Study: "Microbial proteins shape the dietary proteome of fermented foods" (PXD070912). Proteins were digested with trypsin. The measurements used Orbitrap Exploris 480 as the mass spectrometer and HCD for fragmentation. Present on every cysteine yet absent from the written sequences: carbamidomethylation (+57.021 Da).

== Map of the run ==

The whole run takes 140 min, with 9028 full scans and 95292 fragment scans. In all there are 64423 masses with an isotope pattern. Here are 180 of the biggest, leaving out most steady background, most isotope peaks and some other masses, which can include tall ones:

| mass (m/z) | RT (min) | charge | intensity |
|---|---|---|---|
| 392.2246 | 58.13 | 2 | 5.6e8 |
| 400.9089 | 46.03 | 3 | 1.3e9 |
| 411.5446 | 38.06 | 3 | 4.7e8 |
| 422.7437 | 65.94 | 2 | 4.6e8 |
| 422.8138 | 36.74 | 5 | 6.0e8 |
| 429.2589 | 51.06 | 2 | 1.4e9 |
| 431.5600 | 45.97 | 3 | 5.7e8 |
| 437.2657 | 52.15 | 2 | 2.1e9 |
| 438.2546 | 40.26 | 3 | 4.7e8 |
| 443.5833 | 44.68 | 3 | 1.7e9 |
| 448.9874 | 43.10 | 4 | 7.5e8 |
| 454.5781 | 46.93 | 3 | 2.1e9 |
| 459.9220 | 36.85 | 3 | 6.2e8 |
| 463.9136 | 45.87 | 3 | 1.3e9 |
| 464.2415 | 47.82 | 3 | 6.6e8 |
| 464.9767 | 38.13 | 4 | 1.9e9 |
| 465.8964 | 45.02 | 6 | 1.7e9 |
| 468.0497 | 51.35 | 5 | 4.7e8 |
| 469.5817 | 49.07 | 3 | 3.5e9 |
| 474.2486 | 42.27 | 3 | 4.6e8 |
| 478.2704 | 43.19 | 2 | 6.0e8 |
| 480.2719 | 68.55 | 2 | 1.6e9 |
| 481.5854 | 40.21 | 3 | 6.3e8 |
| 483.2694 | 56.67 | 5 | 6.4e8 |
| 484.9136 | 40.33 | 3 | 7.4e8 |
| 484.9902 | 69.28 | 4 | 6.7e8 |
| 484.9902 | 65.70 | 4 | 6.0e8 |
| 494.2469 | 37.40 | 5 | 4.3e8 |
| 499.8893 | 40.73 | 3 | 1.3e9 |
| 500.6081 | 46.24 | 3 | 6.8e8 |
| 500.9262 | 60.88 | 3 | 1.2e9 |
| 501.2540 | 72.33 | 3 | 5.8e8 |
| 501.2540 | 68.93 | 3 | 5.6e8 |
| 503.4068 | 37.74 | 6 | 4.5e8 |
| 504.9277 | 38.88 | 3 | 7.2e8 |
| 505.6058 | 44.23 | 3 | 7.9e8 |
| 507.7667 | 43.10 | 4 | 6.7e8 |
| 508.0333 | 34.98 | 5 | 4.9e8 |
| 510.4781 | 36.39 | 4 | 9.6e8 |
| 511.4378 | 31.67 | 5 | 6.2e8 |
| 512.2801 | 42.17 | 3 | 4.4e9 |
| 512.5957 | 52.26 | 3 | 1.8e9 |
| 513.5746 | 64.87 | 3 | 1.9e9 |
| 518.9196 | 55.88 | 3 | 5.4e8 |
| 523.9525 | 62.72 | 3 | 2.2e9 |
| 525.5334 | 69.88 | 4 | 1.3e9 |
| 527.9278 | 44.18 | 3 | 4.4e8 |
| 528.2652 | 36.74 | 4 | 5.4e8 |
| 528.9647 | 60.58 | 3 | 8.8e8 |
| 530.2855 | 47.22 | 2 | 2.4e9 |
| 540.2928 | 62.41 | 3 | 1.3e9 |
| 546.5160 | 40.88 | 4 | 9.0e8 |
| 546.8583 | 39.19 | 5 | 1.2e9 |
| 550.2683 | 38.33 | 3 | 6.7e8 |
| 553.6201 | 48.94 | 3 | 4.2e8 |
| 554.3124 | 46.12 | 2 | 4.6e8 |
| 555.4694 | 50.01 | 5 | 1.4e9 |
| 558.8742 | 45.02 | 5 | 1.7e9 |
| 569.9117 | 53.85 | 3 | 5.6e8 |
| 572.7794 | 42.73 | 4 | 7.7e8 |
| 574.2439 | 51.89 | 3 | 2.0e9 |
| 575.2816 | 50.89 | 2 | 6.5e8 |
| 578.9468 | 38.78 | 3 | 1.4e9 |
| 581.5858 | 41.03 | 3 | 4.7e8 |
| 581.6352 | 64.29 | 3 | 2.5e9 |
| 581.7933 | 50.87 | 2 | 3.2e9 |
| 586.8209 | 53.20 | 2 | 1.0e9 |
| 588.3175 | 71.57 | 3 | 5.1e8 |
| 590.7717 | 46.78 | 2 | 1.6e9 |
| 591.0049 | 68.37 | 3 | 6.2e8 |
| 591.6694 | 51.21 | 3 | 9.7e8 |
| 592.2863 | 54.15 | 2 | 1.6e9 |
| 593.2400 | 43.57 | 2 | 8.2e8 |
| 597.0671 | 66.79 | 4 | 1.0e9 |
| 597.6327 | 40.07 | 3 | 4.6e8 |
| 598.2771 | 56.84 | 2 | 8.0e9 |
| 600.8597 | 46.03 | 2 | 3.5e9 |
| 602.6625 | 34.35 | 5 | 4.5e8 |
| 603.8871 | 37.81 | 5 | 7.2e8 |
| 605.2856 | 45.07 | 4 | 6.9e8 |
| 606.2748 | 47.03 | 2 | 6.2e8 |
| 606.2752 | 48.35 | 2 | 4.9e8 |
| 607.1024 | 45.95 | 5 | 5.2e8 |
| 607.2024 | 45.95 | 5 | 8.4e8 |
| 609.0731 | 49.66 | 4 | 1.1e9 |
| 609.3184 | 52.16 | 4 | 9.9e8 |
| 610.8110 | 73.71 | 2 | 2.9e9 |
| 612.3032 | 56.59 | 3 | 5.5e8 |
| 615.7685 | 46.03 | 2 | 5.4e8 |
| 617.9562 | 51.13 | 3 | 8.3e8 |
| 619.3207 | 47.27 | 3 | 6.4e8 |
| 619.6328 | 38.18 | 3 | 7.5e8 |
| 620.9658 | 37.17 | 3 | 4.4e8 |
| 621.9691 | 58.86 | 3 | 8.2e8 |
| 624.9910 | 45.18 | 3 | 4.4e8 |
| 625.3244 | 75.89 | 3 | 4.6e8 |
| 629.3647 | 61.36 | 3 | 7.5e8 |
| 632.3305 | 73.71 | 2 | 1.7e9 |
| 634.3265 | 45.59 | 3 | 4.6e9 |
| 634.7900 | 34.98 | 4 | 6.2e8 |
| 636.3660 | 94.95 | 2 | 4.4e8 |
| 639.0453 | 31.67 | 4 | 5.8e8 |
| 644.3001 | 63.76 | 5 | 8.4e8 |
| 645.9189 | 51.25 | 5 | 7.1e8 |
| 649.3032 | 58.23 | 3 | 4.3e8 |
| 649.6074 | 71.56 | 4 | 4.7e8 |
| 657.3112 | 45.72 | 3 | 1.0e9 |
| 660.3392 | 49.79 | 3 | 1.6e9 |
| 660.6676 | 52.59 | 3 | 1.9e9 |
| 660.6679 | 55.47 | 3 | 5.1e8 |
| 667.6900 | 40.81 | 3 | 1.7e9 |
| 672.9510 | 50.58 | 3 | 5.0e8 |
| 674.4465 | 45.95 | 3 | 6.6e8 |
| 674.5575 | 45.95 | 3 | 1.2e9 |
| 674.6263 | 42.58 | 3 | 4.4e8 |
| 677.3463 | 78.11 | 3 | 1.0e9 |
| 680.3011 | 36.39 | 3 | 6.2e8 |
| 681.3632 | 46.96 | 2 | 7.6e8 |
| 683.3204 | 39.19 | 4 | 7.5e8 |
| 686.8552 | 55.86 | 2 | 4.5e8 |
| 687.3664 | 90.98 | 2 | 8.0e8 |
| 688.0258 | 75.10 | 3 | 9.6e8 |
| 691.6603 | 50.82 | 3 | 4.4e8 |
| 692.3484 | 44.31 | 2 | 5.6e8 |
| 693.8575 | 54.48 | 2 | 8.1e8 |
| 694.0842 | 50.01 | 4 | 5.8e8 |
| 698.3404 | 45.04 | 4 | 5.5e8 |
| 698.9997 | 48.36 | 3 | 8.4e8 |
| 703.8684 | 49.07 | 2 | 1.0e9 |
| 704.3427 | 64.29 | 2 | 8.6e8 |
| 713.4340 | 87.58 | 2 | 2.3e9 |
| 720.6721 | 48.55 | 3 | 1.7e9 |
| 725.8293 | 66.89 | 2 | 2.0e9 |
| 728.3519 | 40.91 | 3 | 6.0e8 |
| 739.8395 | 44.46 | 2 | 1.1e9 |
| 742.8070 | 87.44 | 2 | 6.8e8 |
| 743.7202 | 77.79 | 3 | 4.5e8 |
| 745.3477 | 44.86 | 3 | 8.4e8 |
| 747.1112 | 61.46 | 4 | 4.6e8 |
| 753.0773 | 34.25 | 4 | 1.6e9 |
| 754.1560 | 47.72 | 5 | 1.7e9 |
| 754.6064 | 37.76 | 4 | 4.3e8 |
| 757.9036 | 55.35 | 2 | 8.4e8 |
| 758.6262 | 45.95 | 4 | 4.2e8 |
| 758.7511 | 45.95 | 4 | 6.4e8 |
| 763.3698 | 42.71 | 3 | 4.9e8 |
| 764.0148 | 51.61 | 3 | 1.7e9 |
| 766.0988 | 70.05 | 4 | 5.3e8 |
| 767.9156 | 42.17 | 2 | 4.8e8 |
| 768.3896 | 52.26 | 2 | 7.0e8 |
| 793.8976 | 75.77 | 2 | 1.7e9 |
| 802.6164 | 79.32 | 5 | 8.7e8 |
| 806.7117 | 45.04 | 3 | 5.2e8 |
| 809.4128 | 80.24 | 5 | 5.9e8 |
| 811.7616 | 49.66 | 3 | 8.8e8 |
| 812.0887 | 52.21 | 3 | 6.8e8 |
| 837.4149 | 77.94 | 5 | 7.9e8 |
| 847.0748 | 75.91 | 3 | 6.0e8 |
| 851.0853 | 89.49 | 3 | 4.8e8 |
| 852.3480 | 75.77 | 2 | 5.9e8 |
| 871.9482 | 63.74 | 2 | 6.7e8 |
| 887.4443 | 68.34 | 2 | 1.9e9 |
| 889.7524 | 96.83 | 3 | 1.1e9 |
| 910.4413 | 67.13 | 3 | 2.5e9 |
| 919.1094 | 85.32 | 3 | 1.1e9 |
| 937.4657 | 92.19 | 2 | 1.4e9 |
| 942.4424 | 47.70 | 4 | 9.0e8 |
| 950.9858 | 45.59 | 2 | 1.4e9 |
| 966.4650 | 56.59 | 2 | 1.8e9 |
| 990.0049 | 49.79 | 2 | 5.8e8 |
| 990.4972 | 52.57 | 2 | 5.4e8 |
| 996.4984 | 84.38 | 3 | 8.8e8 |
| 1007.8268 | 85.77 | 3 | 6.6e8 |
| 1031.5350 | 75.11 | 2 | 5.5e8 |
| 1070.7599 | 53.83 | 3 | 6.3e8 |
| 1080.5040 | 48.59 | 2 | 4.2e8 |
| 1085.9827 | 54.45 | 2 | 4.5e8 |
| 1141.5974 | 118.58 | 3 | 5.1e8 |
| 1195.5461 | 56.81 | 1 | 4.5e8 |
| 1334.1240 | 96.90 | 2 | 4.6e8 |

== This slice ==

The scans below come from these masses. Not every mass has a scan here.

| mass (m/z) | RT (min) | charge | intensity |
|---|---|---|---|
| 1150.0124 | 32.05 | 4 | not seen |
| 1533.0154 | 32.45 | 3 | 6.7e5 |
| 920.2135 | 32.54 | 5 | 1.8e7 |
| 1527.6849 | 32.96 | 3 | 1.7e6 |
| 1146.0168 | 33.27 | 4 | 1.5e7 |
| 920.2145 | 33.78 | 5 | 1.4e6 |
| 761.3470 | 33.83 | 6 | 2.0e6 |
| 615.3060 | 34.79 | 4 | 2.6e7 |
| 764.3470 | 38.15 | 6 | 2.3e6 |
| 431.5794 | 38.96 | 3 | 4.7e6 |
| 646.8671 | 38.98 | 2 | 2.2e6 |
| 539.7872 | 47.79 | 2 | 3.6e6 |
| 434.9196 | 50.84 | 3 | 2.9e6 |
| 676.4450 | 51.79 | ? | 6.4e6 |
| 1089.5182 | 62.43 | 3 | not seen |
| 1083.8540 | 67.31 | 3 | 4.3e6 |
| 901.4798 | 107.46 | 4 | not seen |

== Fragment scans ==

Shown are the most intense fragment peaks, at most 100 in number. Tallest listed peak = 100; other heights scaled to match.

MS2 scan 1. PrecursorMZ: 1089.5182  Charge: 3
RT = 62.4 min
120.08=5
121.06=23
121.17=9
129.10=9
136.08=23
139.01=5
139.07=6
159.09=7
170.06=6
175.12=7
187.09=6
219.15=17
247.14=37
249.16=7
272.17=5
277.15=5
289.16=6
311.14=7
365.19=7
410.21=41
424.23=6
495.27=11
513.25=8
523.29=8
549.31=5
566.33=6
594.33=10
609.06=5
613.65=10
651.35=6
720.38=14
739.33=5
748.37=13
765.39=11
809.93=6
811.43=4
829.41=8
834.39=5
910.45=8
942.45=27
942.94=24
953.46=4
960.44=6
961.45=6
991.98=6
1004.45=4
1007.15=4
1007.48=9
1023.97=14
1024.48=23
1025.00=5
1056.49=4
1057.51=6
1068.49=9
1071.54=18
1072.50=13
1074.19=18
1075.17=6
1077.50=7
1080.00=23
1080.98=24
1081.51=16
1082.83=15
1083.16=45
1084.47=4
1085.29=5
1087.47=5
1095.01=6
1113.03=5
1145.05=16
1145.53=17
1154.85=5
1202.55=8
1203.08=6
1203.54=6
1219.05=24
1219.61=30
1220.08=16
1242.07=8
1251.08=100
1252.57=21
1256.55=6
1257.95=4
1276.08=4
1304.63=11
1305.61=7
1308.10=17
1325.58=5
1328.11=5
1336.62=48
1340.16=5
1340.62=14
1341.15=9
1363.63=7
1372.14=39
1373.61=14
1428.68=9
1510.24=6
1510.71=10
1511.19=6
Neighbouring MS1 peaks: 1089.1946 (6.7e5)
Putative peptide: VFYLAGNPDIEYPETM[+15.9949]QQQQQQKSHGGR at M+1, firm, 98%
Annotation:
ion	m/z
y1	175.12
y3	289.16
y5	513.25
y14++	829.41
y16++	942.45
y17++	1023.97
y19++	1145.05
y20++	1202.55
y21++	1251.08
y22++	1308.10
y23++	1336.62
y24++	1372.14
y25++	1428.68
b2	247.14
b3	410.21
b4	523.29
b5	594.33
b6	651.35
b7	765.39
b11	1219.61
y16-CH4SO++	910.45
y17-CH4SO++	991.98
y18-NH3++	1080.00
y21-H2O++	1242.07
y23-NH3++	1328.11
y24-NH3++	1363.63
b7-NH3	748.37
b9-NH3	960.44
a2	219.15
a5	566.33
YL-CO internal	249.16
YL internal	277.15
FY internal	311.14
FYL internal	424.23
immonium F	120.08
immonium Y	136.08
b9-NH3 M+1	961.45
y17++ M+1	1024.48

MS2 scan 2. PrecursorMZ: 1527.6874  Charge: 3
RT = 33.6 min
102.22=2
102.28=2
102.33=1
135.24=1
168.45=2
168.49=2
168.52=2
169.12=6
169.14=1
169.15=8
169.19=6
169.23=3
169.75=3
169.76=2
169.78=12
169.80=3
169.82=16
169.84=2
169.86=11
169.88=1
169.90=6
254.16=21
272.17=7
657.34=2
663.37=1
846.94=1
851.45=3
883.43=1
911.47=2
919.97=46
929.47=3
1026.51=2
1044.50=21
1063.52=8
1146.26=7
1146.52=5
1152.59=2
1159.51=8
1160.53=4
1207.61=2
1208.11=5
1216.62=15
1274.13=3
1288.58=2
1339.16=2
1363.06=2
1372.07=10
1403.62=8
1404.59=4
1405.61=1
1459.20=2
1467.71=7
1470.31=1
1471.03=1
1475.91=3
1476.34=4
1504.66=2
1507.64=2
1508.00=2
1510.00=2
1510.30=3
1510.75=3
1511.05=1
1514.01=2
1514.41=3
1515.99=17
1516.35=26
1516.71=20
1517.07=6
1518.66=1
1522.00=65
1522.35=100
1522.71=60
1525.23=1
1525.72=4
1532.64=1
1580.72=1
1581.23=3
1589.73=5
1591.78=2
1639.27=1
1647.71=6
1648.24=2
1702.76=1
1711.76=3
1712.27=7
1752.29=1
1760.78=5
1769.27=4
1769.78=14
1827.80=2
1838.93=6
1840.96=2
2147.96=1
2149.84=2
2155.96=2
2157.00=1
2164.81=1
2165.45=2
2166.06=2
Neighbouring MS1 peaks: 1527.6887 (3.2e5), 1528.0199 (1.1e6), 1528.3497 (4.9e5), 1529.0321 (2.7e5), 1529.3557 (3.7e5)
Putative peptide: RPSHGKHEDDEDEDEEEDQPRPDHPPQRPSRPEQQEPR, good, 90%
Annotation:
ion	m/z
y2	272.17
y5	657.34
y7	883.43
y14++	851.45
y15	1838.93
y15++	919.97
y19++	1152.59
y20++	1216.62
y21++	1274.13
y24++	1467.71
y25++	1525.23
y26++	1589.73
y28++	1711.76
y29++	1769.27
b2	254.16
b6	663.37
b8	929.47
b9	1044.50
b10	1159.51
b11	1288.58
b12	1403.62
b13	1532.64
b18	2149.84
b23++	1372.07
y20-H2O++	1207.61
y20-NH3++	1208.11
y24-NH3++	1459.20
y25-NH3++	1516.71
y26-H2O++	1580.72
y26-NH3++	1581.23
y28-H2O++	1702.76
y29-NH3++	1760.78
y36-NH3++	2155.96
b8-H2O	911.47
b23-H2O++	1363.06
p-NH3+++	1522.00
y25++ M+1	1525.72
y28++ M+1	1712.27
y29++ M+1	1769.78

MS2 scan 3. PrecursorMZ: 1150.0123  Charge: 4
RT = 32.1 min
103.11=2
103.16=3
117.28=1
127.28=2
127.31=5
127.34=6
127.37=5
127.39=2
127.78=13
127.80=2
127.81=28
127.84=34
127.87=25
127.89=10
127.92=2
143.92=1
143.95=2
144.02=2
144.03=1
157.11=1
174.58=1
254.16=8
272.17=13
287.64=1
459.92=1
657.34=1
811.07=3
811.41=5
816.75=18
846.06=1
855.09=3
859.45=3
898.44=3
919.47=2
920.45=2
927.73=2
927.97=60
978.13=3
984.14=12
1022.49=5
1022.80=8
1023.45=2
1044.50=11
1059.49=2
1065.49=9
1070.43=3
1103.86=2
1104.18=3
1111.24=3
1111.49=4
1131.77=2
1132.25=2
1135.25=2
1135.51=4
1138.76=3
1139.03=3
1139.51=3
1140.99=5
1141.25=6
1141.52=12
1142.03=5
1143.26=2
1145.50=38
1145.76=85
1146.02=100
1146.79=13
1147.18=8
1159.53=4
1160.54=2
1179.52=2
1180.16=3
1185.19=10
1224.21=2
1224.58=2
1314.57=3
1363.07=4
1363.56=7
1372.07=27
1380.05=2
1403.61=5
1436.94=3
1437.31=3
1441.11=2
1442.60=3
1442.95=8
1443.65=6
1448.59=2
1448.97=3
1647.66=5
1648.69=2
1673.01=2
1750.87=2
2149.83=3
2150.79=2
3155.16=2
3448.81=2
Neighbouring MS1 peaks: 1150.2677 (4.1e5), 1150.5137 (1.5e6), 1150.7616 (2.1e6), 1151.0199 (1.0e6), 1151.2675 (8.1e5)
Putative peptide: RPSHGKHEDDEDEDEEEDQPRPDHPPQRP[+15.9949]SRPEQQEPR, speculative, 10% or RPSHGKHEDDEDEDEEEDQPRPDHPPQRPSRP[+15.9949]EQQEPR, speculative, 10% or RPSHGKHEDDEDEDEEEDQPRPDHP[+15.9949]PQRPSRPEQQEPR, speculative, 10% or RPSHGKHEDDEDEDEEEDQPRPDHPP[+15.9949]QRPSRPEQQEPR, speculative, 10% or anything else, tentative, 60%
Annotation under the best match:
ion	m/z
y2	272.17
y5	657.34
y14++	859.45
y15++	927.97
y20+++	816.75
y21+++	855.09
y24+++	984.14
y25+++	1022.49
y26+++	1065.49
y29+++	1185.19
b2	254.16
b9	1044.50
b10	1159.53
b12	1403.61
b14	1647.66
b18	2149.83
b22++	1314.57
b23++	1372.07
y1-H2O	157.11
y15-NH3++	919.47
b10-H2O	1141.52
b23-H2O++	1363.07
b23-NH3++	1363.56
p-H2O++++	1145.50
p-NH3++++	1145.76
p-NH3++++ M+1	1146.02

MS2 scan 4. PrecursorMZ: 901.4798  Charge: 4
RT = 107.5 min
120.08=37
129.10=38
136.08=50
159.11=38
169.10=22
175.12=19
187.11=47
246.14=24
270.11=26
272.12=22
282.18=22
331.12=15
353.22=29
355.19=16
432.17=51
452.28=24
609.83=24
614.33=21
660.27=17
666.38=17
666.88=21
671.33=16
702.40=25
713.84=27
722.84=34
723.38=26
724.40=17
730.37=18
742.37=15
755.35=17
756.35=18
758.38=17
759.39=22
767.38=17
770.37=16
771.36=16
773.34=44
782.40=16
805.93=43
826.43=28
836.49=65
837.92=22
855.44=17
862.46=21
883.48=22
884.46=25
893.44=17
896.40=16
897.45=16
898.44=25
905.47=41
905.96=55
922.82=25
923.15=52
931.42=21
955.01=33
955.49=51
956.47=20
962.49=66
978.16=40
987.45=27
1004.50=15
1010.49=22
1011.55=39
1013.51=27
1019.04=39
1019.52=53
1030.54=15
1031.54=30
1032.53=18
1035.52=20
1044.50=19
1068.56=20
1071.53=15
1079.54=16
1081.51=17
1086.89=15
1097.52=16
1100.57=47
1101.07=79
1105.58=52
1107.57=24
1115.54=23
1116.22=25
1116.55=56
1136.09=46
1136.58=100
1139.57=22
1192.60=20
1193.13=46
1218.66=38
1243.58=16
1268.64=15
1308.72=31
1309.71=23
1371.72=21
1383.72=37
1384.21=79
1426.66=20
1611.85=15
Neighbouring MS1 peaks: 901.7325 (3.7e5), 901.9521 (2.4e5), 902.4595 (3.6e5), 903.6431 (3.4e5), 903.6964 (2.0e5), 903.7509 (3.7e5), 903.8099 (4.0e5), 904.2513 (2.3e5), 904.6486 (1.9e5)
Putative peptide: APIAVGDVIPDGILAYLDEEN[+0.9840]KPQTVSIHSLAAGK, tentative, 40% or APIAVGDVIPDGILAYLDEENKPQ[+0.9840]TVSIHSLAAGK, speculative, 15% or APIAVGDVIPDGILAYLDEENKPQTVSIHSLAAGK at M+1, speculative, 5% or anything else, tentative, 40%
Annotation under the best match:
ion	m/z
y13	1308.72
y17++	905.47
y19++	1019.52
y20++	1101.07
y21++	1136.58
y22++	1193.13
y26++	1384.21
y26+++	923.15
b2	169.10
b3	282.18
b4	353.22
b5	452.28
b9	836.49
b12	1105.58
b13	1218.66
y1-H2O	129.10
y2-NH3	187.11
b22-NH3++	1139.57
PDG internal	270.11
VGD internal	272.12
immonium Y	136.08
y17++ M+1	905.96

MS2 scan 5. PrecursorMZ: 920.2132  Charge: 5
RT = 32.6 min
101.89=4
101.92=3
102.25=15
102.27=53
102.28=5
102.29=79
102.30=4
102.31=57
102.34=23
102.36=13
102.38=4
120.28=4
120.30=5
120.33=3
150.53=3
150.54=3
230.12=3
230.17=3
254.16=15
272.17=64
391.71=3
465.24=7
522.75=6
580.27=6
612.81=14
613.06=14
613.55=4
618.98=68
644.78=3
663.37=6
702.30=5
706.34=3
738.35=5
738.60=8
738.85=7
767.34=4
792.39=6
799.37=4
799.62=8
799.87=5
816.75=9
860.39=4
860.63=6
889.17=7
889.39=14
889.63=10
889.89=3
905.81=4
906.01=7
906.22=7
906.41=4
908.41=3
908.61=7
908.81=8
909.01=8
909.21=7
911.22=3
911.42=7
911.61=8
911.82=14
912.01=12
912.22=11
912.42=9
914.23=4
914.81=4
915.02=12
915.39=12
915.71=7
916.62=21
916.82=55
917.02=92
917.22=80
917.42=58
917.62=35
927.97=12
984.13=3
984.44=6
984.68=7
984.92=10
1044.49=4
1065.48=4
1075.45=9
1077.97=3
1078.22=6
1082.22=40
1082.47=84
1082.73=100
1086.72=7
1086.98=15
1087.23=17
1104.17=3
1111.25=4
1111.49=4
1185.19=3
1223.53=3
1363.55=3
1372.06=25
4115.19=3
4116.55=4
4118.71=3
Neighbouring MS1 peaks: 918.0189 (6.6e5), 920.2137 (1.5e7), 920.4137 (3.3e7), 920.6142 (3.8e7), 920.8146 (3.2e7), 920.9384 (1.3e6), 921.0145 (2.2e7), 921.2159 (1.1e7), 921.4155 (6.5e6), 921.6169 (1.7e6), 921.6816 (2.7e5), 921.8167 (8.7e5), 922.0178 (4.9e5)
Putative peptide: RPSHGKHEDDEDEDEEEDQPRPDHPPQRP[+15.9949]SRPEQQEPR, speculative, 10% or RPSHGKHEDDEDEDEEEDQPRPDHPPQRPSRP[+15.9949]EQQEPR, speculative, 10% or RPSHGKHEDDEDEDEEEDQPRPDHP[+15.9949]PQRPSRPEQQEPR, speculative, 10% or RPSHGKHEDDEDEDEEEDQPRPDHPP[+15.9949]QRPSRPEQQEPR, speculative, 10% or anything else, tentative, 60%
Annotation under the best match:
ion	m/z
y2	272.17
y15++	927.97
y15+++	618.98
y24+++	984.13
y26+++	1065.48
y29+++	1185.19
y30+++	1223.53
b2	254.16
b6	663.37
b8++	465.24
b9	1044.49
b9++	522.75
b10++	580.27
b11++	644.78
b12++	702.30
b23++	1372.06
b7-H2O++	391.71
b23-NH3++	1363.55

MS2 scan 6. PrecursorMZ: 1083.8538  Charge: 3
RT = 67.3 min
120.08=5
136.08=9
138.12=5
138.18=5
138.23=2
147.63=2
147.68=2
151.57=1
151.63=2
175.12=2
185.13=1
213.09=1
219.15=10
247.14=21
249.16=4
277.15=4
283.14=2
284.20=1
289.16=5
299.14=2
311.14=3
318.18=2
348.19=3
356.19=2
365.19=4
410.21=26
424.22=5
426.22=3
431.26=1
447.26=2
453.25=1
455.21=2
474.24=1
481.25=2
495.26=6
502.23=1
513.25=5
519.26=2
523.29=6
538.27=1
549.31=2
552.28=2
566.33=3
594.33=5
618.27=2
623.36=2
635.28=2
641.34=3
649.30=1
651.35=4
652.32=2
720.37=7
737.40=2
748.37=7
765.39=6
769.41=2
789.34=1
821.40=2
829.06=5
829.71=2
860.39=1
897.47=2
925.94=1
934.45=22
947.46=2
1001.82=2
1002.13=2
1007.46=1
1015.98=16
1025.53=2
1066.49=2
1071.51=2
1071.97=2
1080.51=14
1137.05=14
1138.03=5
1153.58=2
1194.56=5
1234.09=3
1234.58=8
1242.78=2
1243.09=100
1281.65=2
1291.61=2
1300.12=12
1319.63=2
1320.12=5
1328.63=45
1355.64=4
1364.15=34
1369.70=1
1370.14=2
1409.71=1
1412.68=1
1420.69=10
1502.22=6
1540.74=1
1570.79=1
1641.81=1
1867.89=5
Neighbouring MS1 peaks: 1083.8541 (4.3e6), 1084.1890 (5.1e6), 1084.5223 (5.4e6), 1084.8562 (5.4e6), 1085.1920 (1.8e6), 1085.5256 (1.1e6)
Putative peptide: VFYLAGNPDIEYPETMQQQQQQKSHGGR, firm, 99%
Annotation:
ion	m/z
y1	175.12
y3	289.16
y4	426.22
y5	513.25
y6	641.34
y7	769.41
y8	897.47
y9	1025.53
y10	1153.58
y11	1281.65
y12	1409.71
y13	1540.74
y14	1641.81
y14++	821.40
y16	1867.89
y16++	934.45
y17++	1015.98
y18++	1080.51
y19++	1137.05
y20++	1194.56
y21++	1243.09
y22++	1300.12
y23++	1328.63
y24++	1364.15
y25++	1420.69
y25+++	947.46
y26++	1502.22
b2	247.14
b3	410.21
b4	523.29
b5	594.33
b6	651.35
b7	765.39
b24++	1412.68
y16-NH3++	925.94
y17-NH3++	1007.46
y18-H2O++	1071.51
y18-NH3++	1071.97
y21-H2O++	1234.09
y21-NH3++	1234.58
y22-NH3++	1291.61
y23-H2O++	1319.63
y23-NH3++	1320.12
y24-NH3++	1355.64
b7-NH3	748.37
a2	219.15
a5	566.33
a6	623.36
a7	737.40
LA internal	185.13
PD internal	213.09
YL-CO internal	249.16
YL internal	277.15
FY-CO internal	283.14
FY internal	311.14
YLA internal	348.19
LAGN internal	356.19
FYL internal	424.22
immonium F	120.08
immonium Y	136.08

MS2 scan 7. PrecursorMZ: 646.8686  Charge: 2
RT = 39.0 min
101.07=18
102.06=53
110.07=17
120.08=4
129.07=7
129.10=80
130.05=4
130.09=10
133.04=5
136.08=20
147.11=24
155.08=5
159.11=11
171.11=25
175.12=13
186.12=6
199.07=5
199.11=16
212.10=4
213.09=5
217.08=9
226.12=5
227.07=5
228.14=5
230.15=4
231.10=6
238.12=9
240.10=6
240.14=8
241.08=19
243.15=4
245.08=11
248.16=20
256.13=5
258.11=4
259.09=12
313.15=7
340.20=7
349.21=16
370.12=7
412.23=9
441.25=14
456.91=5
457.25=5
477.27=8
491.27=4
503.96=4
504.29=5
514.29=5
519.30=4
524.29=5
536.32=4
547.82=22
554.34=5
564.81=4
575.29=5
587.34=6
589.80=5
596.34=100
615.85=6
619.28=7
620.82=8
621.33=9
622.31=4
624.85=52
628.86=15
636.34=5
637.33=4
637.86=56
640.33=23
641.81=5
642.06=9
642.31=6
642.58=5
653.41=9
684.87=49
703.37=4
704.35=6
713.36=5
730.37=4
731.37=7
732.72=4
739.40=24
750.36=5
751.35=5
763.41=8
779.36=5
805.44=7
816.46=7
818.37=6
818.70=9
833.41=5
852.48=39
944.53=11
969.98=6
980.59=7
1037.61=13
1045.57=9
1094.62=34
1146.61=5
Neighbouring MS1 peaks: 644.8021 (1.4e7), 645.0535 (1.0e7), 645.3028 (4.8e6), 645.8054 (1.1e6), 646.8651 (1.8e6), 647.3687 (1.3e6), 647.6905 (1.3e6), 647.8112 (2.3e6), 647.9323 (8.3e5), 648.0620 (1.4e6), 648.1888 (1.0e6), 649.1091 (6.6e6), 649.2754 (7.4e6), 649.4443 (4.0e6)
Putative peptide: TPGGKLVYQTTK, firm, 99%
Annotation:
ion	m/z
y1	147.11
y2	248.16
y3	349.21
y4	477.27
y5	640.33
y6	739.40
y7	852.48
y8	980.59
y9	1037.61
y9++	519.30
y10	1094.62
y10++	547.82
y11++	596.34
b2	199.11
b3	256.13
b4	313.15
b5	441.25
b6	554.34
b8	816.46
b9	944.53
b10	1045.57
b11	1146.61
y1-H2O	129.10
y1-NH3	130.09
y2-H2O	230.15
y5-H2O	622.31
y11-H2O++	587.34
b3-H2O	238.12
b6-H2O	536.32
b10-H2O++	514.29
b11-H2O++	564.81
a2	171.11
a3	228.14
p-H2O++	637.86
PG internal	155.08
GK internal	186.12
PGG internal	212.10
GGK internal	243.15
PGGK internal	340.20
immonium Q	101.07
immonium Y	136.08

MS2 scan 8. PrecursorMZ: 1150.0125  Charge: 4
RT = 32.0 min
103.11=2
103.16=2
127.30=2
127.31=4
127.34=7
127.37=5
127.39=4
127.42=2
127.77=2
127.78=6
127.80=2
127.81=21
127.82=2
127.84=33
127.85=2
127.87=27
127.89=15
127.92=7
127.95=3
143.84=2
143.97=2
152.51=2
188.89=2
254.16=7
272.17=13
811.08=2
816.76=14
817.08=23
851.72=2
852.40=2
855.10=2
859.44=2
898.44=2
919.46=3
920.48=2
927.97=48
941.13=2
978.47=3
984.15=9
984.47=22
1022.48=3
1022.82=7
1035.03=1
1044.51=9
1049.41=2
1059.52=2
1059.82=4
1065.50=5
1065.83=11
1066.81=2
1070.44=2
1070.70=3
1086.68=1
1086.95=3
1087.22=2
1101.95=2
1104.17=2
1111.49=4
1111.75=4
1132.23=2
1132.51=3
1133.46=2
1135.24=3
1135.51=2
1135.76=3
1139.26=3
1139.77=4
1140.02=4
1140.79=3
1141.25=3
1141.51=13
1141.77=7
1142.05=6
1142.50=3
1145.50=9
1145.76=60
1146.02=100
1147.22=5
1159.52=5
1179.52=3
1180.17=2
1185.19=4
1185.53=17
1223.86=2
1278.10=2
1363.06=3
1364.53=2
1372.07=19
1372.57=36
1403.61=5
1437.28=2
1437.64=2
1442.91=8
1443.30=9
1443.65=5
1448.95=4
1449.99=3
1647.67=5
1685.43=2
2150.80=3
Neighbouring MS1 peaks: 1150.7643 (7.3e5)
Putative peptide: RPSHGKHEDDEDEDEEEDQPRPDHPPQRP[+15.9949]SRPEQQEPR, speculative, 10% or RPSHGKHEDDEDEDEEEDQPRPDHPPQRPSRP[+15.9949]EQQEPR, speculative, 10% or RPSHGKHEDDEDEDEEEDQPRPDHP[+15.9949]PQRPSRPEQQEPR, speculative, 10% or RPSHGKHEDDEDEDEEEDQPRPDHPP[+15.9949]QRPSRPEQQEPR, speculative, 10% or anything else, tentative, 60%
Annotation under the best match:
ion	m/z
y2	272.17
y14++	859.44
y15++	927.97
y20+++	816.76
y21+++	855.10
y23+++	941.13
y24+++	984.15
y25+++	1022.48
y26+++	1065.50
y29+++	1185.19
b2	254.16
b9	1044.51
b10	1159.52
b12	1403.61
b14	1647.67
b23++	1372.07
y15-NH3++	919.46
b10-H2O	1141.51
b10-NH3	1142.50
b23-H2O++	1363.06
p-H2O++++	1145.50
p-NH3++++	1145.76
y20+++ M+1	817.08
y25+++ M+1	1022.82
y26+++ M+1	1065.83
p-NH3++++ M+1	1146.02
b23++ M+1	1372.57

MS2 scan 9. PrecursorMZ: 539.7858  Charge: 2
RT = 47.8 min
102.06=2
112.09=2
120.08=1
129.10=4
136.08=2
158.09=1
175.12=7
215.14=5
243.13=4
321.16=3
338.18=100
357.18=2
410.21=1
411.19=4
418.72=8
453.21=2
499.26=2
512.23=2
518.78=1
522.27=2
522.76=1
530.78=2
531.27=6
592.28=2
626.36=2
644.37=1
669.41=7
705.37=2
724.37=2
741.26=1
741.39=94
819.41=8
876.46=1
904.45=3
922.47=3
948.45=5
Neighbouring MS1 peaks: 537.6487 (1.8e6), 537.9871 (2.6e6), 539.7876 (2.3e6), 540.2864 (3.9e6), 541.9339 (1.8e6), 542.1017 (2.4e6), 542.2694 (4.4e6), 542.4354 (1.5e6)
Putative peptide: LENLRDYR, firm, 99%
Annotation:
ion	m/z
y1	175.12
y2	338.18
y3	453.21
y6++	418.72
b2	243.13
b3	357.18
b5	626.36
b6	741.39
b7	904.45
y1-NH3	158.09
y2-NH3	321.16
y4-NH3	592.28
y5-NH3	705.37
y6-NH3	819.41
y6-NH3++	410.21
y7-NH3	948.45
b6-NH3	724.37
a2	215.14
a7	876.46
p-H2O++	530.78
p-NH3++	531.27
NLRD internal	499.26
immonium E	102.06
immonium R-NH3	112.09
immonium Y	136.08

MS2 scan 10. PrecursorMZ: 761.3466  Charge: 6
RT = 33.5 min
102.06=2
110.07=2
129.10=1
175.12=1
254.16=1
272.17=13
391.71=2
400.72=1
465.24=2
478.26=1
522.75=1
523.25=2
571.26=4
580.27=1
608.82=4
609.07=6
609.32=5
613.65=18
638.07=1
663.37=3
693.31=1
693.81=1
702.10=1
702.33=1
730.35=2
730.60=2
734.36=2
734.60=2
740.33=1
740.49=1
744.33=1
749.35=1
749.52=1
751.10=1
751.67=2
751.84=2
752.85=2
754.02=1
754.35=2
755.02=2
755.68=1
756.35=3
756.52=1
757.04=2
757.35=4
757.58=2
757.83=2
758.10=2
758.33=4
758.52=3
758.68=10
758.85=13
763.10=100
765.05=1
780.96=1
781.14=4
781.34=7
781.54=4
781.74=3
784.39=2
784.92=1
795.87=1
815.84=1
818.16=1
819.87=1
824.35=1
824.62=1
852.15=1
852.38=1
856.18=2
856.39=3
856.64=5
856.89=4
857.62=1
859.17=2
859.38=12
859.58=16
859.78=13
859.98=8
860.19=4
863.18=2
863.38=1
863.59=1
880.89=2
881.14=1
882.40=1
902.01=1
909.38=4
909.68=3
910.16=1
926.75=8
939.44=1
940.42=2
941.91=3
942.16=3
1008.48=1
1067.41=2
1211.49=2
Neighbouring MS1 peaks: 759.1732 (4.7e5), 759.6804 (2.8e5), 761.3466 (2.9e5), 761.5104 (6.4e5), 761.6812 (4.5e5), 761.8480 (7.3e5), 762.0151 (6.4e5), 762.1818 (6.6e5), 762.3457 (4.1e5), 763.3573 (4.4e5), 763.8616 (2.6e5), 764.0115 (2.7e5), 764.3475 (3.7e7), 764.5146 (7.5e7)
Putative peptide: none found

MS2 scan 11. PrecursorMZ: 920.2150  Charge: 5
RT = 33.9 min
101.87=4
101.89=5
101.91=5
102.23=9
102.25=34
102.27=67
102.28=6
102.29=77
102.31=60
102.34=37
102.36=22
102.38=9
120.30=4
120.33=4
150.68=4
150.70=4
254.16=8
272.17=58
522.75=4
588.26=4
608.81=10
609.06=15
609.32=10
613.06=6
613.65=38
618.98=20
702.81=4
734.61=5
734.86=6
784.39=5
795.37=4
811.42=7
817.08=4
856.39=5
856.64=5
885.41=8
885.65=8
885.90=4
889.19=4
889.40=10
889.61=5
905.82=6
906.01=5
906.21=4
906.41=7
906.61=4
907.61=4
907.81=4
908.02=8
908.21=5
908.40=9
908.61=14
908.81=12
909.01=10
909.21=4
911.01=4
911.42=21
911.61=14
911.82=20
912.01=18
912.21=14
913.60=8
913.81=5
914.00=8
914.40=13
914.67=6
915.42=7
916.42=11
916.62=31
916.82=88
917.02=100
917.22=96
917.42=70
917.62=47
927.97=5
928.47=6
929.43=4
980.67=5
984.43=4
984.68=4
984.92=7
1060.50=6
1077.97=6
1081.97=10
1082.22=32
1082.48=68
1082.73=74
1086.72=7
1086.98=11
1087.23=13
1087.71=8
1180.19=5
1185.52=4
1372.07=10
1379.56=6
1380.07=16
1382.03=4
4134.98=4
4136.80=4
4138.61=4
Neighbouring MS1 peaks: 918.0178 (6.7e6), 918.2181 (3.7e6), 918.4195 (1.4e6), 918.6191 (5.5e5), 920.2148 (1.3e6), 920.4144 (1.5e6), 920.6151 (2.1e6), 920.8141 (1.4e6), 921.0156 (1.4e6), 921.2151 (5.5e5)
Putative peptide: unassigned

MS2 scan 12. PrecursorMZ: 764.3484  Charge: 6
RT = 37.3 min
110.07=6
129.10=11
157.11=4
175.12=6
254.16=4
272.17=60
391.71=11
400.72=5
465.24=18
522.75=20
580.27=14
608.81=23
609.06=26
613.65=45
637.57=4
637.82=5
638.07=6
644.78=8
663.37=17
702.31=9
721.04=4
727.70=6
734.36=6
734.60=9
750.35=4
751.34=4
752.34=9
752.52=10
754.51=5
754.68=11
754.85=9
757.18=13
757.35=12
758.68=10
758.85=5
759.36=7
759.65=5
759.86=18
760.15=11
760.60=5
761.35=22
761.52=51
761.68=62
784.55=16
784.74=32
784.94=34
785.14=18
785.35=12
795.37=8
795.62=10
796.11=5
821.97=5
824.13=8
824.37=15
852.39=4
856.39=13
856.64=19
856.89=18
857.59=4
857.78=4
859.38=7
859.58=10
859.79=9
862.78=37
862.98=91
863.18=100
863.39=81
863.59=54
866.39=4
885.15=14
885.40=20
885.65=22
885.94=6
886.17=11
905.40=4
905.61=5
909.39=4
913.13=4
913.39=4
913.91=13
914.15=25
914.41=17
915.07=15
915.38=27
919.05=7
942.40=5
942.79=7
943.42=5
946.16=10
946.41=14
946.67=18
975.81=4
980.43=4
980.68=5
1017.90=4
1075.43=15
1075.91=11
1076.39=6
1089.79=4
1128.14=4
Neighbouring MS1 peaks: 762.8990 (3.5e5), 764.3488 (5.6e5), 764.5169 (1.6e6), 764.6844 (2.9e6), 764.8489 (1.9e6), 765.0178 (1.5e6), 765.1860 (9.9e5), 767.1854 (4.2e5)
The same neutral mass as scan 2, in a different charge state, but 4 min later. Recurring here: scan 2's b2, b6 and y2.
Putative peptide: RPSHGKHEDDEDEDEEEDQPRPDHPPQRPSRPEQQEPR, good, 90%
Annotation:
ion	m/z
y1	175.12
y2	272.17
y15+++	613.65
b2	254.16
b6	663.37
b7++	400.72
b8++	465.24
b9++	522.75
b10++	580.27
b11++	644.78
b12++	702.31
b17++	1017.90
y1-H2O	157.11
b7-H2O++	391.71
p-H2O^6	761.35
p-NH3^6	761.52
immonium H	110.07
p-NH3^6 M+1	761.68

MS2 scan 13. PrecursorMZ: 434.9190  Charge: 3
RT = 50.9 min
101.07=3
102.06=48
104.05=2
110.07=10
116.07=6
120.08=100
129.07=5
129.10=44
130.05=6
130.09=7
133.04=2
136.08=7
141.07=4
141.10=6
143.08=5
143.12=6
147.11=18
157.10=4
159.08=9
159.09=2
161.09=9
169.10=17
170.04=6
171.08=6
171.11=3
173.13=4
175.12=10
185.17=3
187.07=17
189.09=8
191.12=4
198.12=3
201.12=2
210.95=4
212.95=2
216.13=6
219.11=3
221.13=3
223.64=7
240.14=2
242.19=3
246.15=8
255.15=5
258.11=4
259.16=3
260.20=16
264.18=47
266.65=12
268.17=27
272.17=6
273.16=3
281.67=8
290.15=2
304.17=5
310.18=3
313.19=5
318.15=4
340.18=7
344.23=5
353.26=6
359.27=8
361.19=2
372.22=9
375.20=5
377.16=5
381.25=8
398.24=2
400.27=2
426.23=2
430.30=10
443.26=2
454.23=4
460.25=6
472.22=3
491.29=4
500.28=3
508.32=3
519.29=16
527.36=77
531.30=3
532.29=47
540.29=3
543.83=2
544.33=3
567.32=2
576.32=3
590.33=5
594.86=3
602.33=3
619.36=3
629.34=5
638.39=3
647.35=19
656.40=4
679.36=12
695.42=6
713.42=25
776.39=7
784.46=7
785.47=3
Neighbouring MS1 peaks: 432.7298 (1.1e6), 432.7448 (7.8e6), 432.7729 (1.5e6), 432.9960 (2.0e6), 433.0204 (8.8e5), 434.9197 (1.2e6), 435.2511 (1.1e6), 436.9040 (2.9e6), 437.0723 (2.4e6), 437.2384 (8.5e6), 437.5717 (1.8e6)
Putative peptide: SKGVFAGEPAVIK, firm, 99%
Annotation:
ion	m/z
y1	147.11
y2	260.20
y3	359.27
y4	430.30
y5	527.36
y5++	264.18
y6	656.40
y7	713.42
y8	784.46
b2	216.13
b3	273.16
b4	372.22
b5	519.29
b6	590.33
b7	647.35
b8	776.39
y1-H2O	129.10
y1-NH3	130.09
y2-H2O	242.19
y6-H2O	638.39
y7-H2O	695.42
b2-H2O	198.12
b3-H2O	255.15
b7-H2O	629.34
a7	619.36
AG-CO internal	101.07
AG internal	129.07
PA-CO internal	141.10
AV-CO internal	143.12
GV internal	157.10
GE-CO internal	159.08
PA internal	169.10
AV internal	171.11
GE internal	187.07
FA-CO internal	191.12
FA internal	219.11
AGE internal	258.11
PAV internal	268.17
GVF internal	304.17
GVFA internal	375.20
PAVI internal	381.25
immonium E	102.06
immonium F	120.08

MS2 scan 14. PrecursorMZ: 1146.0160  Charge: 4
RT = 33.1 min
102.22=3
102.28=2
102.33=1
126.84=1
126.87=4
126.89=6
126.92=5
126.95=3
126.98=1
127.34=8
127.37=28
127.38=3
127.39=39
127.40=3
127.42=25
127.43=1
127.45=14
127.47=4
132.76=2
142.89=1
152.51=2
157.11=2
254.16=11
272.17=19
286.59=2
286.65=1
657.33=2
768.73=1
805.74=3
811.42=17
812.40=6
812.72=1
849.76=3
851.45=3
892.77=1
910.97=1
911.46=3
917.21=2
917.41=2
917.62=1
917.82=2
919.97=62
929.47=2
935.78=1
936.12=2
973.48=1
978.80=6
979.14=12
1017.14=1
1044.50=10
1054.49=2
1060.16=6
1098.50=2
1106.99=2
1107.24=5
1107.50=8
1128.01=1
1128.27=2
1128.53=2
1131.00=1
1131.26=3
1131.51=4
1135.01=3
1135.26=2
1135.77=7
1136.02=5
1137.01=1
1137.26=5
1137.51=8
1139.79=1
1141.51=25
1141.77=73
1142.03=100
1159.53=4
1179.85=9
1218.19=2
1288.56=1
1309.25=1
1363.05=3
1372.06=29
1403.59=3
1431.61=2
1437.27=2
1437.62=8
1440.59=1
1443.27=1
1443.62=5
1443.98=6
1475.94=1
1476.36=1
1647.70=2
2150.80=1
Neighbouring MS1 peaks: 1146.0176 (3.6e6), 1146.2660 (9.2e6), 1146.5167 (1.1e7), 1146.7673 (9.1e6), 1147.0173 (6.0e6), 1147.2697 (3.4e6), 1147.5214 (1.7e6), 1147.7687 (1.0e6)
The same neutral mass as scan 2, at another charge. Recurring here: scan 2's b10, b11, b12, b23++, y2, y5, y14++ and y15++.
Putative peptide: RPSHGKHEDDEDEDEEEDQPRPDHPPQRPSRPEQQEPR, good, 90%
Annotation:
ion	m/z
y2	272.17
y5	657.33
y14++	851.45
y15++	919.97
y19+++	768.73
y20+++	811.42
y21+++	849.76
y22+++	892.77
y23+++	935.78
y24+++	978.80
y25+++	1017.14
y26+++	1060.16
y27+++	1098.50
y28+++	1141.51
y29+++	1179.85
y30+++	1218.19
y37++++	1106.99
b2	254.16
b8	929.47
b9	1044.50
b10	1159.53
b11	1288.56
b12	1403.59
b23++	1372.06
b24++	1440.59
y1-H2O	157.11
y15-H2O++	910.97
b8-H2O	911.46
b23-H2O++	1363.05
p-NH3++++	1141.77
y23+++ M+1	936.12
y24+++ M+1	979.14
y37++++ M+1	1107.24
y37++++ M+2	1107.50
p-NH3++++ M+1	1142.03

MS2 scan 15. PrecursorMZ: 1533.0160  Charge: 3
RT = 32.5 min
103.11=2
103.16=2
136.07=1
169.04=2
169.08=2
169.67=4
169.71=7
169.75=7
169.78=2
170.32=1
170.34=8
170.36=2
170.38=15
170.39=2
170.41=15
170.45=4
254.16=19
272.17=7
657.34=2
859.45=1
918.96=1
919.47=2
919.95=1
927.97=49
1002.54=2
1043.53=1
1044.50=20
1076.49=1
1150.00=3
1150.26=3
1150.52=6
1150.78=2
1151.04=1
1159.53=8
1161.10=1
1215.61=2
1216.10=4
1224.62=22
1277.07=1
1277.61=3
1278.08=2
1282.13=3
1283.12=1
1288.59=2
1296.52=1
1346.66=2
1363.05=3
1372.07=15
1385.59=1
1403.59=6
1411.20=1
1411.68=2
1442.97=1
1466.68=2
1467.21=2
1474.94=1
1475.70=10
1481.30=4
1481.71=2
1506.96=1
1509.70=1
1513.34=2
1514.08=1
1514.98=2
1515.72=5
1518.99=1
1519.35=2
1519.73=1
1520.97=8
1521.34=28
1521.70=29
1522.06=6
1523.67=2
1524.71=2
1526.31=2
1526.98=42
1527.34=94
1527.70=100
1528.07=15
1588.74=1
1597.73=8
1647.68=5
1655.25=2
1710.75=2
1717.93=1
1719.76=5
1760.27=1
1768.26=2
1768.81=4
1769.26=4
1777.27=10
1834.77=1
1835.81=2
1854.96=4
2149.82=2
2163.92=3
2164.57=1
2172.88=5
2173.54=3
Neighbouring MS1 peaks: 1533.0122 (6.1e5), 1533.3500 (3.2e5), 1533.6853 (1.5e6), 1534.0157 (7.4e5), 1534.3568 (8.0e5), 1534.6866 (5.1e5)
Putative peptide: RPSHGKHEDDEDEDEEEDQPRPDHPPQRP[+15.9949]SRPEQQEPR, speculative, 10% or RPSHGKHEDDEDEDEEEDQPRPDHPPQRPSRP[+15.9949]EQQEPR, speculative, 10% or RPSHGKHEDDEDEDEEEDQPRPDHP[+15.9949]PQRPSRPEQQEPR, speculative, 10% or RPSHGKHEDDEDEDEEEDQPRPDHPP[+15.9949]QRPSRPEQQEPR, speculative, 10% or anything else, tentative, 60%
Annotation under the best match:
ion	m/z
y2	272.17
y5	657.34
y14++	859.45
y15	1854.96
y15++	927.97
y20++	1224.62
y21++	1282.13
y22++	1346.66
y24++	1475.70
y26++	1597.73
y27++	1655.25
y28++	1719.76
y29++	1777.27
y30++	1834.77
b2	254.16
b9	1044.50
b10	1159.53
b11	1288.59
b12	1403.59
b14	1647.68
b18	2149.82
b23++	1372.07
y15-H2O++	918.96
y15-NH3++	919.47
y20-H2O++	1215.61
y20-NH3++	1216.10
y24-H2O++	1466.68
y24-NH3++	1467.21
y25-NH3++	1524.71
y26-H2O++	1588.74
y28-H2O++	1710.75
y29-H2O++	1768.26
y36-NH3++	2163.92
b12-H2O	1385.59
b23-H2O++	1363.05
p-NH3+++	1527.34

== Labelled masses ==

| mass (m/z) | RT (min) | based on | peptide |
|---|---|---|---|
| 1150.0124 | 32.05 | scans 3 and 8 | RPSHGKHEDDEDEDEEEDQPRPDHPPQRP[+15.9949]SRPEQQEPR (only a guess) |
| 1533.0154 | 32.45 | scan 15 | RPSHGKHEDDEDEDEEEDQPRPDHPPQRP[+15.9949]SRPEQQEPR (only a guess) |
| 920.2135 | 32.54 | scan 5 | RPSHGKHEDDEDEDEEEDQPRPDHPPQRP[+15.9949]SRPEQQEPR (only a guess) |
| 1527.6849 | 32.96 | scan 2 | RPSHGKHEDDEDEDEEEDQPRPDHPPQRPSRPEQQEPR |
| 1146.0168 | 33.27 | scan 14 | RPSHGKHEDDEDEDEEEDQPRPDHPPQRPSRPEQQEPR |
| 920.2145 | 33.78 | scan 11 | unknown |
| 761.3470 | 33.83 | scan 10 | unknown |
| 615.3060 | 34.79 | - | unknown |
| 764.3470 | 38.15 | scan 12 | RPSHGKHEDDEDEDEEEDQPRPDHPPQRPSRPEQQEPR |
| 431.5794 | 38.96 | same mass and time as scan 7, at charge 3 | TPGGKLVYQTTK |
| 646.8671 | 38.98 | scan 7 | TPGGKLVYQTTK |
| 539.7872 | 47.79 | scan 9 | LENLRDYR |
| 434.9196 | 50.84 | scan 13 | SKGVFAGEPAVIK |
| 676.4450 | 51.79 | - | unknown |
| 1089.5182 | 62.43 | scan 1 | VFYLAGNPDIEYPETM[+15.9949]QQQQQQKSHGGR at M+1 |
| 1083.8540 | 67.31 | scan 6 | VFYLAGNPDIEYPETMQQQQQQKSHGGR |
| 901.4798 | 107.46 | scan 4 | APIAVGDVIPDGILAYLDEEN[+0.9840]KPQTVSIHSLAAGK (only a guess) |